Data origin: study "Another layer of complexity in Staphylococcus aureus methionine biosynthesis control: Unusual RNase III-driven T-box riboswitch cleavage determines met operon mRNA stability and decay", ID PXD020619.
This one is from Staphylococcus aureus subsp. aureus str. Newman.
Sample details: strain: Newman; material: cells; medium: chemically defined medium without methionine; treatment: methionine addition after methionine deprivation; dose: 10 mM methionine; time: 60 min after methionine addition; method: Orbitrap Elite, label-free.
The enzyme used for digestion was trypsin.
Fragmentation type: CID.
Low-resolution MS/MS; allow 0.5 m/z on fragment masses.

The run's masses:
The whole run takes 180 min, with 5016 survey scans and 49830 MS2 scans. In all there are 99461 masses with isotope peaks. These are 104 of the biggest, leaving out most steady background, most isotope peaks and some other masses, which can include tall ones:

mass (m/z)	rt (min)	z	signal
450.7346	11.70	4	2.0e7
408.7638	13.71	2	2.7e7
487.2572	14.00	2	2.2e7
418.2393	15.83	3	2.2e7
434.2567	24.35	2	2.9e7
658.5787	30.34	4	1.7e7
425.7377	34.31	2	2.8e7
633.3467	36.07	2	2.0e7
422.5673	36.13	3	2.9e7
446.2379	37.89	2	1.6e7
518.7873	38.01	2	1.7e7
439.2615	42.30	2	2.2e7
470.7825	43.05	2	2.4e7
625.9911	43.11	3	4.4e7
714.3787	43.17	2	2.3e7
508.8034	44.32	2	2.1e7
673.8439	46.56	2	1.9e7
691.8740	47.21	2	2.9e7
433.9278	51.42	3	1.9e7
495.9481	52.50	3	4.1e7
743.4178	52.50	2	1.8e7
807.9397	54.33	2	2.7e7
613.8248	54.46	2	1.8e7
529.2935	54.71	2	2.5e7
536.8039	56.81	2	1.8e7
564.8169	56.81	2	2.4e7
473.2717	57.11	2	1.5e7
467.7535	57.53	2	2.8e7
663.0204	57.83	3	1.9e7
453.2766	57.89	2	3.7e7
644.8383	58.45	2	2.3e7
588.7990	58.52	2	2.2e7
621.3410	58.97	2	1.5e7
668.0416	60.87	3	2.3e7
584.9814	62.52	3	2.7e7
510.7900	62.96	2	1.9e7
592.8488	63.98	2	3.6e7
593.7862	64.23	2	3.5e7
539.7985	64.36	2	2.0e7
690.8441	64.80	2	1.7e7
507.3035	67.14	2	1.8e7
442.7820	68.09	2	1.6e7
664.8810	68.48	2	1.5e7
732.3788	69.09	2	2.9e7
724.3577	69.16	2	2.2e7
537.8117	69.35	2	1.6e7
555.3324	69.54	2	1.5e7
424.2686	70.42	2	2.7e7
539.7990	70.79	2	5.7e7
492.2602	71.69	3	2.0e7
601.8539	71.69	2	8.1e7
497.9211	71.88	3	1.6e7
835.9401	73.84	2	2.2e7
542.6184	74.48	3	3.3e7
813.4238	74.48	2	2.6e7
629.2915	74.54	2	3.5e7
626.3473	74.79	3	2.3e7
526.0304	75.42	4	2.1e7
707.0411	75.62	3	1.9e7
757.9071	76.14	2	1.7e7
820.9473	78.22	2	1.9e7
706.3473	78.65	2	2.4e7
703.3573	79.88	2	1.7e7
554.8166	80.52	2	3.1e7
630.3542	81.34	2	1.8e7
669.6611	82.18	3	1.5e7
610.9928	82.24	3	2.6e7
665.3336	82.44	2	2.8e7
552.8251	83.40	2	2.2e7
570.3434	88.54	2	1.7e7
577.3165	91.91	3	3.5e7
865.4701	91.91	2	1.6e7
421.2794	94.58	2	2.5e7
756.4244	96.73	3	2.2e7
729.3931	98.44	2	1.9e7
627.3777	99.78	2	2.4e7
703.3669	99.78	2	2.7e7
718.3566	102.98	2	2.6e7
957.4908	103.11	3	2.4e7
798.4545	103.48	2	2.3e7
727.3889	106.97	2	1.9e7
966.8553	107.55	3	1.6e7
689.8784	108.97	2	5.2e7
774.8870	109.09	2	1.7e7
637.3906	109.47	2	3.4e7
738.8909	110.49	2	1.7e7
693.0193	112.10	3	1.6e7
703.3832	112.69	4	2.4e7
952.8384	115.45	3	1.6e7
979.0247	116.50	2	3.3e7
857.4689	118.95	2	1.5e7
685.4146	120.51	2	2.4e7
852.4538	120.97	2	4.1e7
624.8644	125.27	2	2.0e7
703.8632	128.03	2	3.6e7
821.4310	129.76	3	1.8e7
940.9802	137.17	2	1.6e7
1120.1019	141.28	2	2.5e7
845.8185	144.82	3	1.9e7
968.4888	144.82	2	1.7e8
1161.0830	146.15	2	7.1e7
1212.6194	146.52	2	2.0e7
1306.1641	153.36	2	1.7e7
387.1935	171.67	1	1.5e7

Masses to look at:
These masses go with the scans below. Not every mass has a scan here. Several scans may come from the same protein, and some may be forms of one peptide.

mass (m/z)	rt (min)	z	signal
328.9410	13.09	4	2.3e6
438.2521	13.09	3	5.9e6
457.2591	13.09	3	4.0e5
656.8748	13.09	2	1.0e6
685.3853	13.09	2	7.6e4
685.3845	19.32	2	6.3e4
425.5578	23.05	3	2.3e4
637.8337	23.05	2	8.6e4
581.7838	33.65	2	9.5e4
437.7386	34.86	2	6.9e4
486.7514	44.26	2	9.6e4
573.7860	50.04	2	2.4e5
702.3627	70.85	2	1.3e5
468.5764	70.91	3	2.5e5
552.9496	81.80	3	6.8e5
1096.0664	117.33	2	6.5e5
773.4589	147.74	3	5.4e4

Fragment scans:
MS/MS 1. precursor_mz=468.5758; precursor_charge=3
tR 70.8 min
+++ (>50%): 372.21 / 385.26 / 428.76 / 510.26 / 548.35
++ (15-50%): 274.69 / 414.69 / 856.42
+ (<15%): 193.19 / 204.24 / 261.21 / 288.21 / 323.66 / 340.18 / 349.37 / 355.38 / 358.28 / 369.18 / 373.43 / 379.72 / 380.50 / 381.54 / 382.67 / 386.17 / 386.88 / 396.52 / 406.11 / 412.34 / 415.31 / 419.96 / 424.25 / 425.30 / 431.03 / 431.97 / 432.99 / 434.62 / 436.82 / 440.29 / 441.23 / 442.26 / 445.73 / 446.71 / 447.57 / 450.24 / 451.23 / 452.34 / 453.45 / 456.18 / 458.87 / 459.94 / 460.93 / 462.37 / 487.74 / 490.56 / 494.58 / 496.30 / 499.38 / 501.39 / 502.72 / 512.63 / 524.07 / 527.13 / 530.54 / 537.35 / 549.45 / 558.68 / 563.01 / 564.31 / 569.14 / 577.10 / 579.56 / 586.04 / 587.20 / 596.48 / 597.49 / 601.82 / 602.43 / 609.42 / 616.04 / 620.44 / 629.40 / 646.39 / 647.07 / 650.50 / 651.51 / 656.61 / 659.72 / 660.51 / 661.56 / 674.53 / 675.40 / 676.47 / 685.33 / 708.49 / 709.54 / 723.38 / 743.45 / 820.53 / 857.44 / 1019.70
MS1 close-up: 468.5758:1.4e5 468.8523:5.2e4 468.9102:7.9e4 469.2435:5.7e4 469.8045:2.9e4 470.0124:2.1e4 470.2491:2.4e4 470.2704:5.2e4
Ions assigned:
* 548.35 = y4
* 372.21 = b6 2+
* 385.26 = y3
* 510.26 = b8 2+
* 428.76 = b7 2+
* 856.42 = b7
* 274.69 = y4 2+
* 646.39 = b5
* 379.72 = y6 2+
* 661.56 = y5
* 453.45 = y7 2+
* 743.45 = b6
* 1019.70 = b8
* 857.44 = b7 isotope
* 288.21 = y2
* 549.45 = y4 isotope
* 386.17 = y3 isotope
Rank 1: M[+15.9949]VHDFPIYPIR
Confidence in the match: 99%
From: Esterase-like protein (NWMN_2251, A0A0H3KA53)

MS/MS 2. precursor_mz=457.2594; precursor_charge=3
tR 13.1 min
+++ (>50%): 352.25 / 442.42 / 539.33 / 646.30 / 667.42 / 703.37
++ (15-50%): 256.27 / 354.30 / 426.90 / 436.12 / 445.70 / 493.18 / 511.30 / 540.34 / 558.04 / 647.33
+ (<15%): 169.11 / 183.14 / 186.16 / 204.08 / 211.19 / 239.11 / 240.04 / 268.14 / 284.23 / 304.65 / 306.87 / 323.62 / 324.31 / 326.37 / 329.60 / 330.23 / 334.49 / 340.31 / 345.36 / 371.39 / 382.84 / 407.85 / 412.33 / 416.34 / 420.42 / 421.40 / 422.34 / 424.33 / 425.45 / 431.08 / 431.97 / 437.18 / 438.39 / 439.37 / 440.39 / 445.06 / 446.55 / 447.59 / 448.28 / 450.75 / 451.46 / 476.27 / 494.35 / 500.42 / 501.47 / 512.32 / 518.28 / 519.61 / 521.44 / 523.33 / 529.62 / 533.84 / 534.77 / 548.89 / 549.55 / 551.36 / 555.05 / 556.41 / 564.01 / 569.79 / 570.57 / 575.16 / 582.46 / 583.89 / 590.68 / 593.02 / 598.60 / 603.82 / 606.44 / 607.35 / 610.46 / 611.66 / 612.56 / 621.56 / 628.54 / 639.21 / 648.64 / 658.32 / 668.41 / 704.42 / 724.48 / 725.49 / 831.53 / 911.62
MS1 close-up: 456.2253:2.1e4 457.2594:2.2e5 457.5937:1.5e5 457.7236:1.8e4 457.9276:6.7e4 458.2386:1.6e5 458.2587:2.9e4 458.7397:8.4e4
Ions assigned:
* 539.33 = b5
* 352.25 = y5 2+
* 703.37 = y5
* 667.42 = b6
* 558.04 = y9 2+
* 256.27 = b2
* 540.34 = b5 isotope
* 493.18 = y3
* 668.41 = b6 isotope
* 583.89 = b10 2+
* 704.42 = y5 isotope
* 416.34 = y6 2+
* 239.11 = b2-NH3
* 440.39 = b4
* 439.37 = b8 2+
* 606.44 = y4
* 204.08 = y1
* 494.35 = y3 isotope
* 831.53 = y6
* 607.35 = y4 isotope
Rank 1: VRPSVKPIC[+57.0215]EK[+57.0215]
Confidence in the match: 60%
Not ruled out: VRPSVKPIC[+57.0215]E[+57.0215]K, probability 15%
These differ only in where the modification sits.
From: Large ribosomal subunit protein bL36 (rpmJ, A6QJ69), if the peptide is right

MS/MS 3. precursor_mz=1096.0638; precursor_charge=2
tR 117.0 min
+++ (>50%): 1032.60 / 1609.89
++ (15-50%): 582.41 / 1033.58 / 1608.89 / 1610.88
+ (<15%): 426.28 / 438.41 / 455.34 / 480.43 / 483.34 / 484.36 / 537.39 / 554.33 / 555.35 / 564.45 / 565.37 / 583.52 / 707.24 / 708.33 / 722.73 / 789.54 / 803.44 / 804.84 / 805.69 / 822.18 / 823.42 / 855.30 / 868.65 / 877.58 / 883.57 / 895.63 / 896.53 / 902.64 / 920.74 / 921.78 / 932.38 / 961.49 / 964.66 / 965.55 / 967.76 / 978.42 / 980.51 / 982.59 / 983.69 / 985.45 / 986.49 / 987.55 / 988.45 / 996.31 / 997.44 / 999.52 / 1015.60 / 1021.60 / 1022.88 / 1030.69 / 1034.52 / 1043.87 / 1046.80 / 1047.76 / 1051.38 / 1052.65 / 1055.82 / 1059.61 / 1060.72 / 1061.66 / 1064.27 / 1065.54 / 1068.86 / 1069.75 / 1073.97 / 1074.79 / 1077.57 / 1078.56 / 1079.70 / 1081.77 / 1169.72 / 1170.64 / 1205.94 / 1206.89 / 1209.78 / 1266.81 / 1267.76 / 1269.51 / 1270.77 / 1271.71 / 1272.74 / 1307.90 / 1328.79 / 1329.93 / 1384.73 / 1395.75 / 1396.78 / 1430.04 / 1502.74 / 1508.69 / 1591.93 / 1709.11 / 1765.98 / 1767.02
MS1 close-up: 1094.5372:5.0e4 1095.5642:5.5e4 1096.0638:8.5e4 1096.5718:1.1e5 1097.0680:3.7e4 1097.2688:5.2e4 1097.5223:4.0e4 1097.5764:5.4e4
Ions assigned:
* 1608.89 = y14
* 582.41 = b7
* 996.31 = y19 2+
* 985.45 = y8
* 986.49 = y8 isotope
* 1270.77 = y11
* 483.34 = b6
* 564.45 = b7-H2O
* 1021.60 = b11
* 583.52 = b7 isotope
* 554.33 = a7
* 565.37 = b7-H2O isotope
* 455.34 = a6
* 789.54 = b9-H2O
* 902.64 = b10-H2O
* 920.74 = b10
* 426.28 = b5
Rank 1: VVAGVGVPQITAIYDC[+57.0215]ATEAR as its M+1 isotope
Confidence in the match: 90%
From: Inosine-5'-monophosphate dehydrogenase (guaB, P65169)

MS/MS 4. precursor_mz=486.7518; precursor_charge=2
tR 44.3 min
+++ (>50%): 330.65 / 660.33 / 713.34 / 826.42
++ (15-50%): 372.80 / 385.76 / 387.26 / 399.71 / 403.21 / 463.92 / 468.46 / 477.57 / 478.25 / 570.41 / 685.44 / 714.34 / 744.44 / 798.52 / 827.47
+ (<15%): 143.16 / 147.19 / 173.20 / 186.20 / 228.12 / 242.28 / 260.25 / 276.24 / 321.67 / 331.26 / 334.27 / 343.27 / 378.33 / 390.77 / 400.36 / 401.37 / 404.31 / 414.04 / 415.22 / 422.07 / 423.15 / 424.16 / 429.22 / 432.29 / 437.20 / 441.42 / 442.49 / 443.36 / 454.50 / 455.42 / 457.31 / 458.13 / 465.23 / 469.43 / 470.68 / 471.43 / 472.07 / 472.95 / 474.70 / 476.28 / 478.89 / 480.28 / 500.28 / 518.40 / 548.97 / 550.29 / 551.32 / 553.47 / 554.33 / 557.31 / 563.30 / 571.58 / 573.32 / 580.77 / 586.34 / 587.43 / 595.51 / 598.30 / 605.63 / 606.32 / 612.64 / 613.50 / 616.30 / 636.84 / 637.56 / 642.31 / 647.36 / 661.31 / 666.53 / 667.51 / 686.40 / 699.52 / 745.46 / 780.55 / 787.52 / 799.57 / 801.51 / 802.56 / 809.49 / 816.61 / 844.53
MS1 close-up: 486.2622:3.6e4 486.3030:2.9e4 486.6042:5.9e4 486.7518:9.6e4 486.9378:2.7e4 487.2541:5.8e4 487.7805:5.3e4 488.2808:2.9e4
Ions assigned:
* 826.42 = b6
* 713.34 = b5
* 477.57 = prec-H2O 2+
* 570.41 = y4
* 403.21 = b3
* 685.44 = y5
* 827.47 = b6 isotope
* 714.34 = b5 isotope
* 550.29 = b4
* 260.25 = y2
* 147.19 = y1
* 571.58 = y4 isotope
* 686.40 = y5 isotope
* 404.31 = b3 isotope
* 809.49 = b6-NH3
* 551.32 = b4 isotope
Rank 1: RMDFYIK
Confidence in the match: 99%
From: DeoR family regulatory protein (NWMN_2213, A0A0H3KA23)

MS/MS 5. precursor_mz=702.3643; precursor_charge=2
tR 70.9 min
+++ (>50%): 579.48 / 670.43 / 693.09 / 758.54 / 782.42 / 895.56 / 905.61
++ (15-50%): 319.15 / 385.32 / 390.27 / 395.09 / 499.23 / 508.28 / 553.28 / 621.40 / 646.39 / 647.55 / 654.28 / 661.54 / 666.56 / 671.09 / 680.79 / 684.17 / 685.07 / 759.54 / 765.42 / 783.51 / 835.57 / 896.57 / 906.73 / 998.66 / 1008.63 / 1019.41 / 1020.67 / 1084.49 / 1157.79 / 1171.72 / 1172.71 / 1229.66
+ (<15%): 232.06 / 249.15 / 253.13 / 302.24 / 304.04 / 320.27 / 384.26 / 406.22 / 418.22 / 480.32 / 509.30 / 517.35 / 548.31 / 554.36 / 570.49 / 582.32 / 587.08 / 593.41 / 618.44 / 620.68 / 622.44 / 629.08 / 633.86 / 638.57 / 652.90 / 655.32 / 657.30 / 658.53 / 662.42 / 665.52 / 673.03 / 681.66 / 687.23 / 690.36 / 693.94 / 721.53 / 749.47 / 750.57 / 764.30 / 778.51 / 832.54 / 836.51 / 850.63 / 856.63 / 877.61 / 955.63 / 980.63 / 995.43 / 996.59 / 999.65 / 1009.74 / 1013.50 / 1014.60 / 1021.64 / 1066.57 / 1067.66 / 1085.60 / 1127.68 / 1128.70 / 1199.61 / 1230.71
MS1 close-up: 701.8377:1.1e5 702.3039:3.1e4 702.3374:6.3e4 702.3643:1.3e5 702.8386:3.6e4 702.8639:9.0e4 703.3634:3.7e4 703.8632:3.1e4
Same neutral mass as scan 1, at another charge and at about the same time. The peaks in common include that scan's b5, y3, y4 and y5.
Ions assigned:
* 693.09 = prec-H2O 2+
* 579.48 = y9 2+
* 758.54 = y6
* 905.61 = y7
* 1020.67 = y8
* 646.39 = b5
* 759.54 = y6 isotope
* 385.32 = y3
* 499.23 = b4
* 906.73 = y7 isotope
* 1229.66 = b10
* 661.54 = y5
* 647.55 = b5 isotope
* 1157.79 = y9
* 548.31 = y4
* 1021.64 = y8 isotope
* 629.08 = y10 2+
* 1230.71 = b10 isotope
* 384.26 = b3
* 662.42 = y5 isotope
Rank 1: M[+15.9949]VHDFPIYPIR
Confidence in the match: 99%
From: Esterase-like protein (NWMN_2251, A0A0H3KA53)

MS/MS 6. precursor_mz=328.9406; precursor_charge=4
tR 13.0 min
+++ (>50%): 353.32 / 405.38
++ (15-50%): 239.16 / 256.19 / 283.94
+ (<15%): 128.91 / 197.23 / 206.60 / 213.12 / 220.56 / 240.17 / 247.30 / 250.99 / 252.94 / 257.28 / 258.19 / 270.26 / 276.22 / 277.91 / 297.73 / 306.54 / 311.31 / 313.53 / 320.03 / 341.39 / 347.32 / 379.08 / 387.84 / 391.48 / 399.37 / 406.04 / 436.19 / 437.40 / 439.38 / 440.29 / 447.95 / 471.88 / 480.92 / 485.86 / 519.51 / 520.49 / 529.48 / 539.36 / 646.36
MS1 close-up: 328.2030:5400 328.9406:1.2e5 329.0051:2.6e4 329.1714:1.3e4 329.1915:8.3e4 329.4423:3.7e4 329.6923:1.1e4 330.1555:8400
Ions assigned:
* 353.32 = b3 or y9 3+
* 405.38 = y10 3+
* 256.19 = b2
* 239.16 = b2-NH3
* 387.84 = y6 2+
* 529.48 = y9 2+
* 480.92 = y8 2+
* 439.38 = b8 2+
* 437.40 = y7 2+
* 436.19 = y3
* 646.36 = y5
* 471.88 = y8-H2O 2+
* 440.29 = b4
* 258.19 = y2-H2O
* 276.22 = y2
* 539.36 = b5
Rank 1: VRPSVKPIC[+57.0215]EK
Confidence in the match: 99%
From: Large ribosomal subunit protein bL36 (rpmJ, A6QJ69)

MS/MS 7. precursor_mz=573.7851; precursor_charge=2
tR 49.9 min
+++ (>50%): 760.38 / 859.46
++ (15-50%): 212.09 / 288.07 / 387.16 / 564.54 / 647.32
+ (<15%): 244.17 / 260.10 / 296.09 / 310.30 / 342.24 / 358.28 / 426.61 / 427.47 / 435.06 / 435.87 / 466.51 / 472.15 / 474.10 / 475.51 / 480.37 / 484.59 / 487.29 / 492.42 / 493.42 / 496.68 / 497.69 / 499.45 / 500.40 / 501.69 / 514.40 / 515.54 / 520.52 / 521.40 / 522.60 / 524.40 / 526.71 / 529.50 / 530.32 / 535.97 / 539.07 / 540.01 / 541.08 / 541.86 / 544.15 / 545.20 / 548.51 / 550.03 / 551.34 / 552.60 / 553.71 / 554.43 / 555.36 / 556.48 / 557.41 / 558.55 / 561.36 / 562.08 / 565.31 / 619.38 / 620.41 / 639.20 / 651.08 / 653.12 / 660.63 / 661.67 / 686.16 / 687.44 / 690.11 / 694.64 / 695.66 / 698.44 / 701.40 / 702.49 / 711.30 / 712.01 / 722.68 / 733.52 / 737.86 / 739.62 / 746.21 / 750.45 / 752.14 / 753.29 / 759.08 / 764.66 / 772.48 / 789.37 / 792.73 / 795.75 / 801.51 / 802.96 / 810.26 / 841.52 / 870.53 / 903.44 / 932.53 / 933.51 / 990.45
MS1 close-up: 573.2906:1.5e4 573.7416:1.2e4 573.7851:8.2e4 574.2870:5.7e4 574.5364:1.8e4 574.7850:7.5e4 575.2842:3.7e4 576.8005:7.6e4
Ions assigned:
* 859.46 = y7
* 760.38 = y6
* 647.32 = y5
* 387.16 = b3
* 288.07 = b2
* 564.54 = prec-H2O 2+
* 260.10 = a2
* 500.40 = b4
* 990.45 = y8
* 487.29 = y4
* 789.37 = b6
* 903.44 = b7
* 358.28 = y3
* 244.17 = y2
Rank 1: [+57.0215]-VMVIC[+57.0215]ENPK
Confidence in the match: 70%
From: Large ribosomal subunit protein bL36 (rpmJ, A6QJ69), if the peptide is right

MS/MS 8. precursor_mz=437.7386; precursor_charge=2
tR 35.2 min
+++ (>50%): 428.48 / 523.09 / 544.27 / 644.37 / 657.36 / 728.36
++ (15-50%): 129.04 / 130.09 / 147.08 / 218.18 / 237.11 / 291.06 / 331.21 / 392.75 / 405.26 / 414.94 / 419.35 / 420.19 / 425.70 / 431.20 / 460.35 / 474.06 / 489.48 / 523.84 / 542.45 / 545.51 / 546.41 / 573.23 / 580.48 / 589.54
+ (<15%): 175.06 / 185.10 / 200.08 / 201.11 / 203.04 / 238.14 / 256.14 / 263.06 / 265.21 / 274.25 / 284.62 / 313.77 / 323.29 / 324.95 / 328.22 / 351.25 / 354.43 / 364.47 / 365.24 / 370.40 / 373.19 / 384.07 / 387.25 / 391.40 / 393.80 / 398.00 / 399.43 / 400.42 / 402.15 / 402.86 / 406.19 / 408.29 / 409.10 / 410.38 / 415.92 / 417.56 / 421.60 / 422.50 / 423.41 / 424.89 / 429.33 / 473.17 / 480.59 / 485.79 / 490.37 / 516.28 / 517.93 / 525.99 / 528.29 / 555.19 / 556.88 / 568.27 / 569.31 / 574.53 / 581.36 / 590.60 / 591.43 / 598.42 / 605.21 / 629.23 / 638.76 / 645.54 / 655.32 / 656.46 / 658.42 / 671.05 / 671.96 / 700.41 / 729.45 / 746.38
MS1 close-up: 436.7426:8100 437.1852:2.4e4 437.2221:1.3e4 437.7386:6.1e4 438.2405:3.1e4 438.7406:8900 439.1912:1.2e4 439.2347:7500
Ions assigned:
* 728.36 = b7
* 428.48 = prec-H2O 2+
* 544.27 = b5
* 657.36 = b6
* 644.37 = y6
* 331.21 = y3
* 147.08 = y1
* 129.04 = y1-H2O
* 573.23 = y5
* 460.35 = y4
* 218.18 = y2
* 729.45 = b7 isotope
* 203.04 = a2
* 645.54 = y6 isotope
* 201.11 = y2-NH3
* 658.42 = b6 isotope
* 200.08 = y2-H2O
Rank 1: M[+15.9949]T[-18.0106]ALELAK
Confidence in the match: 90%
From: DeoR family regulatory protein (NWMN_2213, A0A0H3KA23)

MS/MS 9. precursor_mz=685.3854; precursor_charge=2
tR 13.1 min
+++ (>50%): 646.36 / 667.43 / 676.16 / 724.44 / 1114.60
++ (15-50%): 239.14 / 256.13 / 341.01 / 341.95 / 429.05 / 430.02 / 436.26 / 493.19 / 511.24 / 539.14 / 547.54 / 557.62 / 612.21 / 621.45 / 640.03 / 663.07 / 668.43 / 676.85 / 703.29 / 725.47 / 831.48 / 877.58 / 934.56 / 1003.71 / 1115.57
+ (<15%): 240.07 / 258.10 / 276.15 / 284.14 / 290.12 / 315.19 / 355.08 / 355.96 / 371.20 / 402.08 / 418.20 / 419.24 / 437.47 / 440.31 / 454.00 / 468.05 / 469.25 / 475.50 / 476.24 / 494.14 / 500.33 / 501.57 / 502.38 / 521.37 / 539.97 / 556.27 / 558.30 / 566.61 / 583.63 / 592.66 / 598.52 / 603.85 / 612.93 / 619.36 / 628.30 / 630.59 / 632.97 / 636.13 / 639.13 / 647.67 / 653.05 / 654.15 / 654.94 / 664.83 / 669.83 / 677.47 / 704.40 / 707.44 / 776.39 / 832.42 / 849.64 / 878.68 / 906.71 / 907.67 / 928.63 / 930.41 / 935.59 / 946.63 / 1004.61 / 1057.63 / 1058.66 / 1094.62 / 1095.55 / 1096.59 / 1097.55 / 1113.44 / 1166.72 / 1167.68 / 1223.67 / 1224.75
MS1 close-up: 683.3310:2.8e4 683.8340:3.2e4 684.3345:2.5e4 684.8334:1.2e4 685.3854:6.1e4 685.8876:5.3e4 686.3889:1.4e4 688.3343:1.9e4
Relative to scan 6, this peptide measures about 57.02 Da heavier. Recurring here: scan 6's b2, b4, y2, y3 and y5.
Ions assigned:
* 1114.60 = y9
* 724.44 = b6
* 646.36 = y5
* 676.16 = prec-H2O 2+
* 934.56 = b8
* 239.14 = b2-NH3
* 1115.57 = y9 isotope
* 831.48 = y6
* 256.13 = b2
* 436.26 = y3
* 725.47 = b6 isotope
* 935.59 = b8 isotope
* 832.42 = y6 isotope
* 1097.55 = y9-NH3
* 628.30 = y5-H2O
* 1223.67 = b10
* 418.20 = y3-H2O
* 1096.59 = y9-H2O
* 707.44 = b6-NH3
* 930.41 = y7
* 440.31 = b4
* 1094.62 = b9
* 1224.75 = b10 isotope
* 276.15 = y2
* 258.10 = y2-H2O
* 521.37 = b5-H2O
Rank 1: VRPSVK[+57.0215]PIC[+57.0215]EK
Confidence in the match: 75%
From: Large ribosomal subunit protein bL36 (rpmJ, A6QJ69), if the peptide is right

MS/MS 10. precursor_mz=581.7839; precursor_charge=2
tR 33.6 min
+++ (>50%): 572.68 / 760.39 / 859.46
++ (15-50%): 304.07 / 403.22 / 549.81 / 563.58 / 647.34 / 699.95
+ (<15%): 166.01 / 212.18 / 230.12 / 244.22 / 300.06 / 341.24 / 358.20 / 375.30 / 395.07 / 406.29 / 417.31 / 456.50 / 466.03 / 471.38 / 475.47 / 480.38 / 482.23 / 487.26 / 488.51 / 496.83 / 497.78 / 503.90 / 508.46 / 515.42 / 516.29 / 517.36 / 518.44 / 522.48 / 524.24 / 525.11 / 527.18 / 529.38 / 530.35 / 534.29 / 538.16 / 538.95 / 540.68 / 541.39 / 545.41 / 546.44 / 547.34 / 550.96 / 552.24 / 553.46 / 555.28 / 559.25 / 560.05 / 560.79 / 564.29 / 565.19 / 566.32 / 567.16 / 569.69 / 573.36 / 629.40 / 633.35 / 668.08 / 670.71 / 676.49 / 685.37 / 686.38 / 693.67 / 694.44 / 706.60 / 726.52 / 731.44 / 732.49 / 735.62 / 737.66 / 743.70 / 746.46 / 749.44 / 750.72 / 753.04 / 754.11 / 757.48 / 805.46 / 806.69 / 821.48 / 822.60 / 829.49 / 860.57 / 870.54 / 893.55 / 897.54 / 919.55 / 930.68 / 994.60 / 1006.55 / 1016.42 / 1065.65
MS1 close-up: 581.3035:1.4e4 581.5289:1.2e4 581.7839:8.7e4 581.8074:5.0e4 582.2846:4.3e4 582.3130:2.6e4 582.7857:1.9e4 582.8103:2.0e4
Ions assigned:
* 572.68 = prec-H2O 2+
* 859.46 = y7
* 760.39 = y6
* 647.34 = y5
* 304.07 = b2
* 403.22 = b3
* 516.29 = b4
* 1006.55 = y8
* 358.20 = y3
* 487.26 = y4
* 341.24 = y3-NH3
* 860.57 = y7 isotope
* 517.36 = b4 isotope
* 244.22 = y2
* 805.46 = b6
* 1016.42 = b8
* 375.30 = a3
Rank 1: [+57.0215]-VM[+15.9949]VIC[+57.0215]ENPK
Confidence in the match: 90%
From: Large ribosomal subunit protein bL36 (rpmJ, A6QJ69)

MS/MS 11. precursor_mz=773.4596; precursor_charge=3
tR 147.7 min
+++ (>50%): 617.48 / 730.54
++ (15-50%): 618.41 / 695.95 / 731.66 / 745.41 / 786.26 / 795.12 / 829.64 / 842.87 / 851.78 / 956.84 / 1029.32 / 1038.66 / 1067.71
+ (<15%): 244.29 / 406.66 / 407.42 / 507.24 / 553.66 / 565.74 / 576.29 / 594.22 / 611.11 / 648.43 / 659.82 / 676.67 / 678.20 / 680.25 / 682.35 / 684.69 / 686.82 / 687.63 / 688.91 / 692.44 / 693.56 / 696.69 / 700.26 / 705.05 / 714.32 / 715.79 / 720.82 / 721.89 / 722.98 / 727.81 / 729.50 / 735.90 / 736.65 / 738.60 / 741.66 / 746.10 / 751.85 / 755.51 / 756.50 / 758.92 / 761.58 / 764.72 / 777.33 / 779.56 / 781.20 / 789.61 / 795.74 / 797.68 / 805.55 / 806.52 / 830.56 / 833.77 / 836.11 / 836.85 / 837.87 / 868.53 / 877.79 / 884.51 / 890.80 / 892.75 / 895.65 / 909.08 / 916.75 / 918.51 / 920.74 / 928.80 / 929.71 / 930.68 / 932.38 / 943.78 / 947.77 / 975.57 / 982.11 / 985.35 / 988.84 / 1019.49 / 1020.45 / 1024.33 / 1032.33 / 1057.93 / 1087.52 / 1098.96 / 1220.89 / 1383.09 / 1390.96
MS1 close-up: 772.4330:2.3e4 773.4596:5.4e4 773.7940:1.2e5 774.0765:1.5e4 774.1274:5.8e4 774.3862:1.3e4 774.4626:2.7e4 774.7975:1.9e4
Ions assigned:
* 617.48 = y5
* 730.54 = y6
* 851.78 = b15 2+
* 829.64 = y7
* 786.26 = b14-H2O 2+
* 795.12 = b14 2+
* 695.95 = b12 2+
* 745.41 = b13 2+
* 731.66 = y6 isotope
* 956.84 = b17 2+
* 618.41 = y5 isotope
* 1029.32 = b18-H2O 2+
* 928.80 = y8
* 736.65 = b13-H2O 2+
* 407.42 = y3
* 830.56 = y7 isotope
* 761.58 = y13 2+
* 797.68 = b7
* 1220.89 = y10
* 1390.96 = b12
* 779.56 = b7-H2O
* 611.11 = y10 2+
* 244.29 = y2
Rank 1: LLDKITLSTLYEVVLPIYPK
Confidence in the match: 99%
From: Esterase-like protein (NWMN_2251, A0A0H3KA53)

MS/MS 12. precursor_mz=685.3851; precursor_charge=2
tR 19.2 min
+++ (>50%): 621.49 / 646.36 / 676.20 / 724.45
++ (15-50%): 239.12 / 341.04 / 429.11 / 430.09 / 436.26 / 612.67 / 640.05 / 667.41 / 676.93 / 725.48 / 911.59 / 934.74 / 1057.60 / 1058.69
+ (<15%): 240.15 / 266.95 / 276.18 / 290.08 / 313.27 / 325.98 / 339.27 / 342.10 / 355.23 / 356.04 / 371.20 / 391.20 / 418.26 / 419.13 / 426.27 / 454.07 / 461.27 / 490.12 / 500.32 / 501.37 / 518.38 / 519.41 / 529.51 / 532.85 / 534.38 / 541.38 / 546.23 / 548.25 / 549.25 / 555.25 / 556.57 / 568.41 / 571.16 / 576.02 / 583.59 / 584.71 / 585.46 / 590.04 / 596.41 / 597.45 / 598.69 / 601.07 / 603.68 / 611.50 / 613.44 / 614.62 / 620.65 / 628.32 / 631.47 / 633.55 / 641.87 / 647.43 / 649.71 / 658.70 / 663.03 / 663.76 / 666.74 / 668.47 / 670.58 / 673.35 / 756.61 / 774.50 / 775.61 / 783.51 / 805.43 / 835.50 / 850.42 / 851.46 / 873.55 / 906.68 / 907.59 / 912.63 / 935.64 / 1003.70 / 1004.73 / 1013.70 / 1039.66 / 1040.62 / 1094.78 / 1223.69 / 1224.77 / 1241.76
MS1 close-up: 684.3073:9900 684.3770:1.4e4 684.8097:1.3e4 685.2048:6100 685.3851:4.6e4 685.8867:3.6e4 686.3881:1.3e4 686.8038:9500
Against scan 6, this peptide measures about 57.02 Da heavier. The peaks in common include scan 6's y2, y3 and y5. Shifted by that mass: scan 6's b2 to 313.27, b5 to 596.41.
Ions assigned:
* 724.45 = b6
* 646.36 = y5
* 676.20 = prec-H2O 2+
* 1057.60 = y9
* 934.74 = b8
* 612.67 = b10 2+
* 1058.69 = y9 isotope
* 436.26 = y3
* 725.48 = b6 isotope
* 596.41 = b5
* 647.43 = y5 isotope
* 906.68 = a8
* 628.32 = y5-H2O
* 313.27 = b2
* 568.41 = a5
* 935.64 = b8 isotope
* 774.50 = y6
* 1039.66 = y9-H2O
* 276.18 = y2
* 1223.69 = b10
* 549.25 = y4
* 873.55 = y7
* 418.26 = y3-H2O
* 1224.77 = b10 isotope
* 775.61 = y6 isotope
* 1094.78 = b9
Rank 1: [+57.0215]-VRPSVKPIC[+57.0215]EK
Confidence in the match: 70%
From: Large ribosomal subunit protein bL36 (rpmJ, A6QJ69), if the peptide is right

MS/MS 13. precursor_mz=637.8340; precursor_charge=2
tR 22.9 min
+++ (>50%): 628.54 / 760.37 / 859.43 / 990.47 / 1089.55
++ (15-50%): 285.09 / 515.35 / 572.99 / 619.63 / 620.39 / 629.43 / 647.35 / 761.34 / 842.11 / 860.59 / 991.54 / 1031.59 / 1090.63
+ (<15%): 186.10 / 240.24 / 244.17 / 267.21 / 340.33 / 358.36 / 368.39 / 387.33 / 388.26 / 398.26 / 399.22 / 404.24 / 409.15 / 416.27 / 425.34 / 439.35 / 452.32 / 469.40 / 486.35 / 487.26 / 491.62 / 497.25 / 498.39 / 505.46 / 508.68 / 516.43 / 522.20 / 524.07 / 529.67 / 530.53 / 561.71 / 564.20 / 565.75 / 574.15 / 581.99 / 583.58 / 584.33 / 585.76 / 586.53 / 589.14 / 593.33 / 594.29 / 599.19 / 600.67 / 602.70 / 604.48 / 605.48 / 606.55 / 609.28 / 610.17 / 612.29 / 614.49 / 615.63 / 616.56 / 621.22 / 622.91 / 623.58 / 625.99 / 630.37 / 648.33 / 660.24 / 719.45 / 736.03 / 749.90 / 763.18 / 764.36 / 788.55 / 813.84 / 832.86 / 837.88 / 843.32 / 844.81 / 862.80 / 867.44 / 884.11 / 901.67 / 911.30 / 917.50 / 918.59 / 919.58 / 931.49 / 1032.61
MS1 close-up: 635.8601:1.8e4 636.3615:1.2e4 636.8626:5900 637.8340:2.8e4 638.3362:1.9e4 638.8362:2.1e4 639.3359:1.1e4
Relative to scan 10, this peptide measures about 112.10 Da heavier. Recurring here: that scan's y2, y3, y4, y5, y6 and y7. Shifted by that mass: scan 10's b2 to 416.27 (b4 here), b3 to 515.35 (b5 here), b6 to 917.50 (b8 here).
Ions assigned:
* 760.37 = y6
* 990.47 = y8
* 859.43 = y7
* 1089.55 = y9
* 1090.63 = y9 isotope
* 515.35 = b5
* 647.35 = y5
* 991.54 = y8 isotope
* 761.34 = y6 isotope
* 860.59 = y7 isotope
* 1031.59 = b9
* 285.09 = b3
* 416.27 = b4
* 917.50 = b8
* 267.21 = b3-H2O
* 487.26 = y4
* 648.33 = y5 isotope
* 1032.61 = b9 isotope
* 358.36 = y3
* 918.59 = b8 isotope
* 497.25 = b5-H2O
* 516.43 = b5 isotope
* 186.10 = b2
* 244.17 = y2
* 398.26 = b4-H2O
* 788.55 = b7
Rank 1: GKVMVIC[+57.0215]ENPK
Confidence in the match: 99%
From: Large ribosomal subunit protein bL36 (rpmJ, A6QJ69)

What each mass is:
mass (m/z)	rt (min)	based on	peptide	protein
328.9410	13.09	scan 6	VRPSVKPIC[+57.0215]EK	rpmJ
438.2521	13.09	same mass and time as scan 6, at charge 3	VRPSVKPIC[+57.0215]EK	rpmJ
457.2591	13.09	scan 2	VRPSVKPIC[+57.0215]EK[+57.0215] (uncertain)	rpmJ, if the peptide is right
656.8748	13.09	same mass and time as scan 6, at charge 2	VRPSVKPIC[+57.0215]EK	rpmJ
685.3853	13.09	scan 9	VRPSVK[+57.0215]PIC[+57.0215]EK (uncertain)	rpmJ, if the peptide is right
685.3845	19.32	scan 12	[+57.0215]-VRPSVKPIC[+57.0215]EK (uncertain)	rpmJ, if the peptide is right
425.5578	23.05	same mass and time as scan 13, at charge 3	GKVMVIC[+57.0215]ENPK	rpmJ
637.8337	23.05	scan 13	GKVMVIC[+57.0215]ENPK	rpmJ
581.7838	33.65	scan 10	[+57.0215]-VM[+15.9949]VIC[+57.0215]ENPK	rpmJ
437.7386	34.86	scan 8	M[+15.9949]T[-18.0106]ALELAK	DeoR family regulatory protein (A0A0H3KA23)
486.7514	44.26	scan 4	RMDFYIK	DeoR family regulatory protein (A0A0H3KA23)
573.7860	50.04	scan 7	[+57.0215]-VMVIC[+57.0215]ENPK (uncertain)	rpmJ, if the peptide is right
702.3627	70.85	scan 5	M[+15.9949]VHDFPIYPIR	Esterase-like protein (A0A0H3KA53)
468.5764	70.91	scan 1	M[+15.9949]VHDFPIYPIR	Esterase-like protein (A0A0H3KA53)
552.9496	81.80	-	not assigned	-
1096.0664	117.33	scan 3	VVAGVGVPQITAIYDC[+57.0215]ATEAR as its M+1 isotope	guaB
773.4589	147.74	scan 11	LLDKITLSTLYEVVLPIYPK	Esterase-like protein (A0A0H3KA53)

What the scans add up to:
- Scans 1, 5 and 11: 2 peptides of Esterase-like protein (NWMN_2251, A0A0H3KA53). These scans cover residues 98-117 and 275-285 of its 306 residues.
- Scans 4 and 8: 2 peptides of DeoR family regulatory protein (NWMN_2213, A0A0H3KA23). These scans cover residues 20-27 and 121-127 of its 230 residues.
- Scans 6, 10 and 13: 3 peptides of Large ribosomal subunit protein bL36 (rpmJ, A6QJ69). These scans cover residues 3-13 and 21-31 of its 37 residues. Scans 2, 7, 9 and 12 may belong here too.